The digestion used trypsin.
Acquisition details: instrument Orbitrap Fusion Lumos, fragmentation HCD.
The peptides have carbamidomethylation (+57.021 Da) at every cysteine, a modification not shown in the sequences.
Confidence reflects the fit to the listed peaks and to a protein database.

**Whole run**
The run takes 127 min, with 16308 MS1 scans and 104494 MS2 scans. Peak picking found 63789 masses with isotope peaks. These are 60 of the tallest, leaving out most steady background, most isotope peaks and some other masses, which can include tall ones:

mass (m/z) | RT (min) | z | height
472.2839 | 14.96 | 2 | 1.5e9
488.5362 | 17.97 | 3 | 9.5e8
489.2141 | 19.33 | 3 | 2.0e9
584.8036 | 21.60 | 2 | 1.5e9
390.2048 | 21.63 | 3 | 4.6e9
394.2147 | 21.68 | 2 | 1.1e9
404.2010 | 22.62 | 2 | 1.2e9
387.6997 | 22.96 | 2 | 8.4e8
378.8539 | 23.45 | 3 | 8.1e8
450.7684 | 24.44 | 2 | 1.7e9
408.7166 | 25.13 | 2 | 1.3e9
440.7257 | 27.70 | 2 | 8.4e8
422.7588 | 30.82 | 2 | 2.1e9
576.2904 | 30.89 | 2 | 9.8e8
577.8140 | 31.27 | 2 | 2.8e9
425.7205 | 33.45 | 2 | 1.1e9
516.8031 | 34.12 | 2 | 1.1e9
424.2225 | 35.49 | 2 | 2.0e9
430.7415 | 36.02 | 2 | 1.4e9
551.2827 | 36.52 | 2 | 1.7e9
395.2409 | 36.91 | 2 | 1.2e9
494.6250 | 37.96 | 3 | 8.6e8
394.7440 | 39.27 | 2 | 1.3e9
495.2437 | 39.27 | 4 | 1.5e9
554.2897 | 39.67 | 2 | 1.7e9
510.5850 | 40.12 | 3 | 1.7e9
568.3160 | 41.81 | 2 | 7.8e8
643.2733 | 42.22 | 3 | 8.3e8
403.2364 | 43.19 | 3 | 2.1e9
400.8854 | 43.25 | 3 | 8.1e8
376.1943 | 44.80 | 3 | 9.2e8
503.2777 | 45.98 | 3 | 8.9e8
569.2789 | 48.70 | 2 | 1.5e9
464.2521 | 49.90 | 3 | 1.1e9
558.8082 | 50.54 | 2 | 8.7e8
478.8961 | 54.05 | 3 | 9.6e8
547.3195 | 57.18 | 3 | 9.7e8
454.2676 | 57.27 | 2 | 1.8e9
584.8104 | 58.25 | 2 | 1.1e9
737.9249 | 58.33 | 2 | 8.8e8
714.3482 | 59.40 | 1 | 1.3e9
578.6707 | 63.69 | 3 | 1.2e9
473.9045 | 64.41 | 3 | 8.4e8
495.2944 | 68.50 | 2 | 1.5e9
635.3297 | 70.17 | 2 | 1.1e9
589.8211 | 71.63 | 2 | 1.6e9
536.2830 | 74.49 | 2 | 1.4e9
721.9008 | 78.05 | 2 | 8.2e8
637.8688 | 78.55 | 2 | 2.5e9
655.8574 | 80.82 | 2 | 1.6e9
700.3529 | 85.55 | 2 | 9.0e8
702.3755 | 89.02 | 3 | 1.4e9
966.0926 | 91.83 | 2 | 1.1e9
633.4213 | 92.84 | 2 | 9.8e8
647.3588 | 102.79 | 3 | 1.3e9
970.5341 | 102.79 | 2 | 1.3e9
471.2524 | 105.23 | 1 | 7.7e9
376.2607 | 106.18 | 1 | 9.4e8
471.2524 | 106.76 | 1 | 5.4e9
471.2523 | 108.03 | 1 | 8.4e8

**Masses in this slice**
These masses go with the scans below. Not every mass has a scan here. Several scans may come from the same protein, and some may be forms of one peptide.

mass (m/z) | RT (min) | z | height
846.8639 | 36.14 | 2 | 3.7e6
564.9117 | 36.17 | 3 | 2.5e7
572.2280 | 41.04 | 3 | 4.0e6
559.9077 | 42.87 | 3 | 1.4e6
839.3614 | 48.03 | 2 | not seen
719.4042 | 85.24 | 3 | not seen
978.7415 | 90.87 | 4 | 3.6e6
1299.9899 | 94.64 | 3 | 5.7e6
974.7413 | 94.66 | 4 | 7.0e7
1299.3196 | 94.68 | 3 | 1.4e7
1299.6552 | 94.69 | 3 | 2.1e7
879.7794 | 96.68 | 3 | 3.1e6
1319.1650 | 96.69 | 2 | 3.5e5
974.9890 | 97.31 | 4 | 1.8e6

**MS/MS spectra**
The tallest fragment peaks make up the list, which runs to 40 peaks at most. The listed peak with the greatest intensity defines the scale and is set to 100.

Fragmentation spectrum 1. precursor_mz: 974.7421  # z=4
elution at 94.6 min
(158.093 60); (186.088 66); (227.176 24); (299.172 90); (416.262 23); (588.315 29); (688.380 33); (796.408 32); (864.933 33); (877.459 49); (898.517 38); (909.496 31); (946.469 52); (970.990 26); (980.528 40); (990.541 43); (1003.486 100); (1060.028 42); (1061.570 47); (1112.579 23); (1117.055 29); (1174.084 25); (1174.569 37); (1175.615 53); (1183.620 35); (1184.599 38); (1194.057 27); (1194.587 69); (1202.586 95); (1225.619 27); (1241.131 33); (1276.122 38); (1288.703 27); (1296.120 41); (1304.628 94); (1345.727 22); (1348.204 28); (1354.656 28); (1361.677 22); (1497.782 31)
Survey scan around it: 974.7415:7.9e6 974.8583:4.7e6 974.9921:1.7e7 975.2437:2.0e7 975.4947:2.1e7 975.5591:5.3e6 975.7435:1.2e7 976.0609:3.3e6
Rank 1: NAIGGKFPLYNLGFGNNLNYNFLENMALENHGLAR
Estimated confidence: very strong, 99%
Runners-up: none
Marked peaks:
416.262 → y(4)+
796.408 → y(7)+
909.496 → y(8)+
980.528 → y(9)+
1225.619 → y(11)+
1354.656 → y(12)+
864.933 → y(15)++
946.469 → y(16)++
1003.486 → y(17)++
1060.028 → y(18)++
1117.055 → y(19)++
1174.084 → y(20)++
1202.586 → y(21)++
1276.122 → y(22)++
1304.628 → y(23)++
186.088 → b(2)+
299.172 → b(3)+
688.380 → b(7)+
898.517 → b(9)+
1061.570 → b(10)+
1175.615 → b(11)+
588.315 → b(11)++
1288.703 → b(12)+
1345.727 → b(13)+
1194.057 → y(21)-NH3++
1296.120 → y(23)-NH3++
158.093 → a(2)+

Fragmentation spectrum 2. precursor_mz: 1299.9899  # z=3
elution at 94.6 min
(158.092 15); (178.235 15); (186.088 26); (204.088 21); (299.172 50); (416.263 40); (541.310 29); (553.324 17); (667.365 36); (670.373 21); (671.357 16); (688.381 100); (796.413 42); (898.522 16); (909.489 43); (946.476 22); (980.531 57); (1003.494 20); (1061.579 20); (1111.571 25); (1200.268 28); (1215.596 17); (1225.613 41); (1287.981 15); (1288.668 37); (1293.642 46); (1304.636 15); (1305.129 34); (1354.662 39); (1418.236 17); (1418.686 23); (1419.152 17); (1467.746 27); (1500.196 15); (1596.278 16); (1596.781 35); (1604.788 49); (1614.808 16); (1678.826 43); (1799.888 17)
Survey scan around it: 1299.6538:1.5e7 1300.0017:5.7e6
Rank 1: NAIGGKFPLYNLGFGN(deam)NLNYNFLENMALENHGLAR isolated at M+1
Estimated confidence: very weak, 25%
Runners-up: NAIGGKFPLYNLGFGNN(deam)LNYNFLENMALENHGLAR isolated at M+1 (very weak, 20%); NAIGGKFPLYNLGFGNNLN(deam)YNFLENMALENHGLAR isolated at M+1 (very weak, 15%); NAIGGKFPLYN(deam)LGFGNNLNYNFLENMALENHGLAR isolated at M+1 (very weak, 10%)
Marked peaks, assuming the first:
416.263 → y(4)+
553.324 → y(5)+
667.365 → y(6)+
796.413 → y(7)+
909.489 → y(8)+
980.531 → y(9)+
1111.571 → y(10)+
1225.613 → y(11)+
1354.662 → y(12)+
1467.746 → y(13)+
1614.808 → y(14)+
1305.129 → y(23)++
1418.686 → y(25)++
1500.196 → y(26)++
1678.826 → y(29)++
1799.888 → y(32)++
1200.268 → y(32)+++
186.088 → b(2)+
299.172 → b(3)+
541.310 → b(6)+
688.381 → b(7)+
898.522 → b(9)+
1061.579 → b(10)+
1215.596 → b(22)++
1596.781 → y(14)-H2O+
1596.278 → y(28)-H2O++
670.373 → b(7)-H2O+
671.357 → b(7)-NH3+
158.092 → a(2)+
1293.642 → prec-H2O+++

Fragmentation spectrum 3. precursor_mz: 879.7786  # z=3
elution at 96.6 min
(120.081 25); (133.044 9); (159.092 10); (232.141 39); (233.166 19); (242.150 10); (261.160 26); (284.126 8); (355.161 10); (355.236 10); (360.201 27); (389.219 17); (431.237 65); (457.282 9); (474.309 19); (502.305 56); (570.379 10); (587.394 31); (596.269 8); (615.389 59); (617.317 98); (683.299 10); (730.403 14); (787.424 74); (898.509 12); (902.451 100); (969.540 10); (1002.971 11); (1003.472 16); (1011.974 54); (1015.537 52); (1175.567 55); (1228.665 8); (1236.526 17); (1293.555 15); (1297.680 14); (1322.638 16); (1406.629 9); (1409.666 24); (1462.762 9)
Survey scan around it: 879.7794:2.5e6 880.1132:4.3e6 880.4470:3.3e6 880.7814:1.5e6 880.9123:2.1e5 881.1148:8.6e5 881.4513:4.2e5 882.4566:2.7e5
Rank 1: LFLGALPGEATSASFCLDGLWAQGR
Estimated confidence: very strong, 99%
Runners-up: none
Marked peaks:
232.141 → y(2)+
360.201 → y(3)+
431.237 → y(4)+
617.317 → y(5)+
730.403 → y(6)+
787.424 → y(7)+
902.451 → y(8)+
1015.537 → y(9)+
1175.567 → y(10)+
1322.638 → y(11)+
1409.666 → y(12)+
1011.974 → y(19)++
261.160 → b(2)+
502.305 → b(5)+
615.389 → b(6)+
898.509 → b(9)+
969.540 → b(10)+
1228.665 → b(13)+
1462.762 → b(15)+
1002.971 → y(19)-H2O++
1297.680 → b(14)-H2O+
233.166 → a(2)+
474.309 → a(5)+
587.394 → a(6)+
242.150 → internal-LGA
284.126 → internal-PGE
355.161 → internal-PGEA
355.236 → internal-LGAL
389.219 → internal-FLGA
120.081 → imm(F)
133.044 → imm(C(cam))
159.092 → imm(W)
1003.472 → y(19)-H2O++ isotope

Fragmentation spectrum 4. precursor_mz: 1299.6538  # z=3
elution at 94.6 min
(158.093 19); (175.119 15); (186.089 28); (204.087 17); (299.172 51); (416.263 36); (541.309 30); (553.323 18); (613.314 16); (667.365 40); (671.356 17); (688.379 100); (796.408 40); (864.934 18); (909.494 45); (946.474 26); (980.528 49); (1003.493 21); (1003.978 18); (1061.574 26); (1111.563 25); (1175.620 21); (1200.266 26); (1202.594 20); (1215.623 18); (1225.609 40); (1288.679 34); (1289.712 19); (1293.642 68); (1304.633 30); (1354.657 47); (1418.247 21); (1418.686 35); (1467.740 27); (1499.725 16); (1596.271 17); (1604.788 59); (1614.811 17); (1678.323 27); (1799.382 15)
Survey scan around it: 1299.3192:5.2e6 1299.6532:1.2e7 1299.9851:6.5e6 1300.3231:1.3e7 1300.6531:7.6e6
Rank 1: NAIGGKFPLYNLGFGNNLNYNFLENMALENHGLAR isolated at M+1
Estimated confidence: very strong, 99%
Runners-up: none
Marked peaks:
175.119 → y(1)+
416.263 → y(4)+
553.323 → y(5)+
667.365 → y(6)+
796.408 → y(7)+
909.494 → y(8)+
980.528 → y(9)+
1111.563 → y(10)+
1225.609 → y(11)+
613.314 → y(11)++
1354.657 → y(12)+
1467.740 → y(13)+
1614.811 → y(14)+
864.934 → y(15)++
946.474 → y(16)++
1003.493 → y(17)++
1202.594 → y(21)++
1304.633 → y(23)++
1499.725 → y(26)++
1604.788 → y(28)++
1678.323 → y(29)++
1799.382 → y(32)++
186.089 → b(2)+
299.172 → b(3)+
541.309 → b(6)+
688.379 → b(7)+
1061.574 → b(10)+
1175.620 → b(11)+
1596.271 → y(28)-NH3++
671.356 → b(7)-NH3+
158.093 → a(2)+
1293.642 → prec-NH3+++

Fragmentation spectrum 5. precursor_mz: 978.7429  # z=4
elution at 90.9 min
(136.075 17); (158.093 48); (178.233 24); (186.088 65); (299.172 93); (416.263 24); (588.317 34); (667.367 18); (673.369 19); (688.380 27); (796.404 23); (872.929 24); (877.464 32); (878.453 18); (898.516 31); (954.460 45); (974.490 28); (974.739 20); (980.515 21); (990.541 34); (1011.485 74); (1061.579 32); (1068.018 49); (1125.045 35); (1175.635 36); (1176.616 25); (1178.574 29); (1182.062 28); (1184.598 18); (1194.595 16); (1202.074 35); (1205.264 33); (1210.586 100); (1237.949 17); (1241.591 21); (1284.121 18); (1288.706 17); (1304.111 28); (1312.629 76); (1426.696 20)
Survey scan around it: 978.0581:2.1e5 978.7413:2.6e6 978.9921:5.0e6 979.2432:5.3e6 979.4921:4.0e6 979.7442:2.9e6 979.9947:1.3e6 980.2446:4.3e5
Against scan 1, the neutral mass is about 16.00 Da heavier. Shared peaks include scan 1's b(7)+, b(9)+, b(10)+, b(11)+, b(11)++, b(12)+, y(4)+ and y(7)+. Shifted by that mass, divided by the ion's charge: scan 1's y(15)++ to 872.929, y(16)++ to 954.460, y(17)++ to 1011.485, y(18)++ to 1068.018, y(19)++ to 1125.045.
Rank 1: NAIGGKFPLYNLGFGNNLNYNFLENM(ox)ALENHGLAR
Estimated confidence: very strong, 99%
Runners-up: none
Marked peaks:
416.263 → y(4)+
667.367 → y(6)+
796.404 → y(7)+
872.929 → y(15)++
954.460 → y(16)++
1011.485 → y(17)++
1068.018 → y(18)++
1125.045 → y(19)++
1182.062 → y(20)++
1210.586 → y(21)++
1284.121 → y(22)++
1312.629 → y(23)++
1205.264 → y(32)+++
186.088 → b(2)+
299.172 → b(3)+
688.380 → b(7)+
898.516 → b(9)+
1061.579 → b(10)+
1175.635 → b(11)+
588.317 → b(11)++
1288.706 → b(12)+
673.369 → b(13)++
1178.574 → y(21)-CH4SO++
1202.074 → y(21)-NH3++
1304.111 → y(23)-NH3++
158.093 → a(2)+
974.490 → prec-NH3++++
136.075 → imm(Y)
974.739 → prec-NH3++++ isotope

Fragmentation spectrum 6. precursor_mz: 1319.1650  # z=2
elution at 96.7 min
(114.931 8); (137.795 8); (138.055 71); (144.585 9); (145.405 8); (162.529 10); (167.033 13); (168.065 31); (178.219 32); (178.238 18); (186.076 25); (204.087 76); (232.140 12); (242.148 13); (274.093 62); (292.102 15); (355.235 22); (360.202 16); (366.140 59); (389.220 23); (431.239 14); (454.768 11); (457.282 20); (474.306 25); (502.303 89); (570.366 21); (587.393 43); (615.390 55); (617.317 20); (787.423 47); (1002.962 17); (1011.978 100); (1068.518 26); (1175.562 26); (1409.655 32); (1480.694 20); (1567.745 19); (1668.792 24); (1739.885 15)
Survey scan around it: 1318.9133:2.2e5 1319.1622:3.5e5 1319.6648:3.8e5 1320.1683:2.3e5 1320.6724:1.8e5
The same neutral mass as scan 3, in a different charge state and at about the same time. Recurring here: that scan's y(2)+, y(3)+, y(4)+, y(5)+, y(7)+, y(10)+, y(12)+ and y(19)++.
Rank 1: LFLGALPGEATSASFCLDGLWAQGR
Estimated confidence: very strong, 99%
Runners-up: none
Marked peaks:
232.140 → y(2)+
360.202 → y(3)+
431.239 → y(4)+
617.317 → y(5)+
787.423 → y(7)+
1175.562 → y(10)+
1409.655 → y(12)+
1480.694 → y(13)+
1567.745 → y(14)+
1668.792 → y(15)+
1011.978 → y(19)++
1068.518 → y(20)++
502.303 → b(5)+
615.390 → b(6)+
1002.962 → y(19)-H2O++
474.306 → a(5)+
587.393 → a(6)+
355.235 → internal-LGAL
389.220 → internal-FLGA

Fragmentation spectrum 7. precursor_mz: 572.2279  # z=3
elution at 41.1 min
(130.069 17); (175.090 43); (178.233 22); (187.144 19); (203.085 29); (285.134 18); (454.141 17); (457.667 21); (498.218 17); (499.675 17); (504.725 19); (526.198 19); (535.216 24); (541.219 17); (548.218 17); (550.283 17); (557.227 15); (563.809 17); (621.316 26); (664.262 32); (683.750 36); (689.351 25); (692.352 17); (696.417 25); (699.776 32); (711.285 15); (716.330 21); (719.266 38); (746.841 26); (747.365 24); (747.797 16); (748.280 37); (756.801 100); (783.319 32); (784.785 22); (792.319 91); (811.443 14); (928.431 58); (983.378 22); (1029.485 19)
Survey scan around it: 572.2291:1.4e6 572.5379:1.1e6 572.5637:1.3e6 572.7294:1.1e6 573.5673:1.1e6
Rank 1: MANAGAICCHLSEDK + a calcium ion in place of two protons (+37.947 Da) (site open)
Estimated confidence: weak, 40%
Runners-up: none
Marked peaks:
664.262 → y(11)++
699.776 → y(12)++
756.801 → y(13)++
792.319 → y(14)++
203.085 → b(2)+
784.785 → b(14)++
747.797 → y(13)-H2O++
783.319 → y(14)-H2O++
498.218 → b(6)-H2O+
175.090 → a(2)+

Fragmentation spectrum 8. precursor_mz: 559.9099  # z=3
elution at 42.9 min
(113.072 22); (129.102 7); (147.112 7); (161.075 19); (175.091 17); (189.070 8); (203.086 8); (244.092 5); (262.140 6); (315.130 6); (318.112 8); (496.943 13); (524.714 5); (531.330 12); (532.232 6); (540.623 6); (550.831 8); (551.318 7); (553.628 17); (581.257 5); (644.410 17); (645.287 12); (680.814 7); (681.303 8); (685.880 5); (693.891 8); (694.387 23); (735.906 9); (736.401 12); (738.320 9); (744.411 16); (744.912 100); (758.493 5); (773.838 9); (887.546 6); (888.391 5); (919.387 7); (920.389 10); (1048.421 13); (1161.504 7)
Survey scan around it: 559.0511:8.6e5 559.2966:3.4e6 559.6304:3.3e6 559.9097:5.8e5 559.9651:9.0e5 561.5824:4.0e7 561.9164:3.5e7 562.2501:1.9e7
Rank 1: MAN(deam)AGAICCHLSEDK
Estimated confidence: very strong, 99%
Runners-up: none
Marked peaks:
147.112 → y(1)+
262.140 → y(2)+
888.391 → y(7)+
1048.421 → y(8)+
524.714 → y(8)++
1161.504 → y(9)+
581.257 → y(9)++
645.287 → y(11)++
738.320 → y(13)++
773.838 → y(14)++
203.086 → b(2)+
318.112 → b(3)+
129.102 → y(1)-H2O+
175.091 → a(2)+
244.092 → internal-N(deam)AG
315.130 → internal-AN(deam)AG

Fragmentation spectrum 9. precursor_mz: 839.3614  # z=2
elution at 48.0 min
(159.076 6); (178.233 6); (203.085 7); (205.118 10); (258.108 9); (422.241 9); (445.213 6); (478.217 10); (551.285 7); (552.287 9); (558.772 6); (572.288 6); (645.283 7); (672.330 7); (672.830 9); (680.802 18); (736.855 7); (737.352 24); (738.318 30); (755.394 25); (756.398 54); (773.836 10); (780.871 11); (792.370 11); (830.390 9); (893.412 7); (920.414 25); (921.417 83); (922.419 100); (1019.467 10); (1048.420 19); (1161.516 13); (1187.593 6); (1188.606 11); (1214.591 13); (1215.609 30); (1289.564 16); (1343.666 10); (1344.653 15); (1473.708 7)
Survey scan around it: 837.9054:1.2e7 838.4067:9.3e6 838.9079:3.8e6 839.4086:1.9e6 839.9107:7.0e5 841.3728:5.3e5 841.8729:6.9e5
Same neutral mass as scan 8, in a different charge state, but 5 min later. The peaks in common include that scan's b(2)+, y(8)+, y(9)+, y(11)++, y(13)++ and y(14)++.
Rank 1: MAN(deam)AGAICCHLSEDK
Estimated confidence: very strong, 99%
Runners-up: none
Marked peaks:
478.217 → y(4)+
1048.420 → y(8)+
1161.516 → y(9)+
1289.564 → y(11)+
645.283 → y(11)++
680.802 → y(12)++
738.318 → y(13)++
773.836 → y(14)++
203.085 → b(2)+

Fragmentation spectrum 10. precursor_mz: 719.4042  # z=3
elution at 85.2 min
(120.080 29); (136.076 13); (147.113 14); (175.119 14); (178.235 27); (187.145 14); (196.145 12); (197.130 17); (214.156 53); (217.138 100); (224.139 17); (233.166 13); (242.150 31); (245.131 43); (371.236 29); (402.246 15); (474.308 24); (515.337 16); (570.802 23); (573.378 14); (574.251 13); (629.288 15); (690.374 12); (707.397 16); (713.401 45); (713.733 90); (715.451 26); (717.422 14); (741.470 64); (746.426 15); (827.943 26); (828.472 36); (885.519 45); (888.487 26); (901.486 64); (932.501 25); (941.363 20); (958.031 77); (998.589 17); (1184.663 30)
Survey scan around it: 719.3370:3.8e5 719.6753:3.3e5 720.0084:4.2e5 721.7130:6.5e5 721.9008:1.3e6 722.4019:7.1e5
Rank 1: QIIFYIGHGELGSPAVLVSR
Estimated confidence: very strong, 99%
Runners-up: none
Marked peaks:
175.119 → y(1)+
474.308 → y(4)+
573.378 → y(5)+
741.470 → y(7)+
371.236 → y(7)++
885.519 → y(9)+
998.589 → y(10)+
1184.663 → y(12)+
746.426 → y(15)++
827.943 → y(16)++
901.486 → y(17)++
958.031 → y(18)++
242.150 → b(2)+
224.139 → b(2)-H2O+
570.802 → b(10)-H2O++
214.156 → a(2)+
713.401 → prec-H2O+++
713.733 → prec-NH3+++
120.080 → imm(F)
136.076 → imm(Y)

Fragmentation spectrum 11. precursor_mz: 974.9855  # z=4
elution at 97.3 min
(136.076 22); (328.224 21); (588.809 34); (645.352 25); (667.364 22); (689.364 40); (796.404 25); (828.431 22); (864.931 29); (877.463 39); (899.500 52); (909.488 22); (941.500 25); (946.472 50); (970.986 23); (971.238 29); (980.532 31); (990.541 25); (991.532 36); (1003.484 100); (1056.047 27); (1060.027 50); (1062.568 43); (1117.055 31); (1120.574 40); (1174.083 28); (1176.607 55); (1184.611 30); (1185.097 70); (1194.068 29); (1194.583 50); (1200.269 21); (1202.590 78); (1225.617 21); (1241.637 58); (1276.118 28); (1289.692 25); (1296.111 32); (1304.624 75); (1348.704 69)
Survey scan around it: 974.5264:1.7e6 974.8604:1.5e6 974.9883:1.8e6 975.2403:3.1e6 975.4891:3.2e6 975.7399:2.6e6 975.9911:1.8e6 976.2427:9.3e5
Relative to scan 1, the neutral mass is about 0.97 Da heavier. Recurring here: scan 1's y(15)++, y(17)++, y(18)++, y(19)++, y(20)++, y(21)++, y(22)++ and y(23)++. Shifted by that mass, divided by the ion's charge: scan 1's b(7)+ to 689.364, b(9)+ to 899.500, b(11)+ to 1176.607, b(11)++ to 588.809, b(12)+ to 1289.692.
Rank 1: N(deam)AIGGKFPLYNLGFGNNLNYNFLENMALENHGLAR
Estimated confidence: strong, 90%
Runners-up: none
Marked peaks:
667.364 → y(6)+
796.404 → y(7)+
909.488 → y(8)+
980.532 → y(9)+
1225.617 → y(11)+
864.931 → y(15)++
1003.484 → y(17)++
1060.027 → y(18)++
1117.055 → y(19)++
1174.083 → y(20)++
1202.590 → y(21)++
1276.118 → y(22)++
1304.624 → y(23)++
689.364 → b(7)+
899.500 → b(9)+
1062.568 → b(10)+
1176.607 → b(11)+
588.809 → b(11)++
1289.692 → b(12)+
645.352 → b(12)++
1194.068 → y(21)-NH3++
1296.111 → y(23)-NH3++
136.076 → imm(Y)

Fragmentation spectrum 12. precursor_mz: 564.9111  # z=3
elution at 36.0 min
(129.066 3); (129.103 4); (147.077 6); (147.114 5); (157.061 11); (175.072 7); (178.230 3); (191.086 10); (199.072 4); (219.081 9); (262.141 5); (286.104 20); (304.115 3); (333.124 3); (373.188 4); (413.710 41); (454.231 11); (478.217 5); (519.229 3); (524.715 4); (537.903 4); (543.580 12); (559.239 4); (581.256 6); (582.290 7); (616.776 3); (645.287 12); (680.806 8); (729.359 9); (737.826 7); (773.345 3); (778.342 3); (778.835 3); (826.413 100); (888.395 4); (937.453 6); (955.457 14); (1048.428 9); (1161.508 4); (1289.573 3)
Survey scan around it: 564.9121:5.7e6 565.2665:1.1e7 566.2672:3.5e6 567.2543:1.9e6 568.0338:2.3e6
Against scan 9, this peptide measures about 15.00 Da heavier. Recurring here: that scan's y(4)+, y(8)+, y(9)+, y(11)+, y(11)++ and y(12)++.
Rank 1: M(ox)ANAGAICCHLSEDK
Estimated confidence: very strong, 99%
Runners-up: none
Marked peaks:
147.114 → y(1)+
262.141 → y(2)+
478.217 → y(4)+
888.395 → y(7)+
1048.428 → y(8)+
524.715 → y(8)++
1161.508 → y(9)+
581.256 → y(9)++
616.776 → y(10)++
1289.573 → y(11)+
645.287 → y(11)++
680.806 → y(12)++
737.826 → y(13)++
773.345 → y(14)++
219.081 → b(2)+
333.124 → b(3)+
129.103 → y(1)-H2O+
191.086 → a(2)+
543.580 → prec-CH4SO+++
559.239 → prec-NH3+++

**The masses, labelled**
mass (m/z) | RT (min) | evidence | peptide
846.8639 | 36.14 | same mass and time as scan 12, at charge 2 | M(ox)ANAGAICCHLSEDK
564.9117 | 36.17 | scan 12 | M(ox)ANAGAICCHLSEDK
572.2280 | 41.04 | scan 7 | MANAGAICCHLSEDK, carrying a calcium ion in place of two protons (+37.947 Da) at an undetermined site (only a guess)
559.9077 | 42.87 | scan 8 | MAN(deam)AGAICCHLSEDK
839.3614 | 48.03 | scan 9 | MAN(deam)AGAICCHLSEDK
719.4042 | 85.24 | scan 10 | QIIFYIGHGELGSPAVLVSR
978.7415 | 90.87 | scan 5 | NAIGGKFPLYNLGFGNNLNYNFLENM(ox)ALENHGLAR
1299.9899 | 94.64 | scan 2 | NAIGGKFPLYNLGFGN(deam)NLNYNFLENMALENHGLAR isolated at M+1 (only a guess)
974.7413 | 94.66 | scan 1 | NAIGGKFPLYNLGFGNNLNYNFLENMALENHGLAR
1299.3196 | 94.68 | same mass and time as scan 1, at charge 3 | NAIGGKFPLYNLGFGNNLNYNFLENMALENHGLAR
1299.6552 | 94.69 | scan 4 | NAIGGKFPLYNLGFGNNLNYNFLENMALENHGLAR isolated at M+1
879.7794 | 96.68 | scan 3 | LFLGALPGEATSASFCLDGLWAQGR
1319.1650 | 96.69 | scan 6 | LFLGALPGEATSASFCLDGLWAQGR
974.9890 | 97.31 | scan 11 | N(deam)AIGGKFPLYNLGFGNNLNYNFLENMALENHGLAR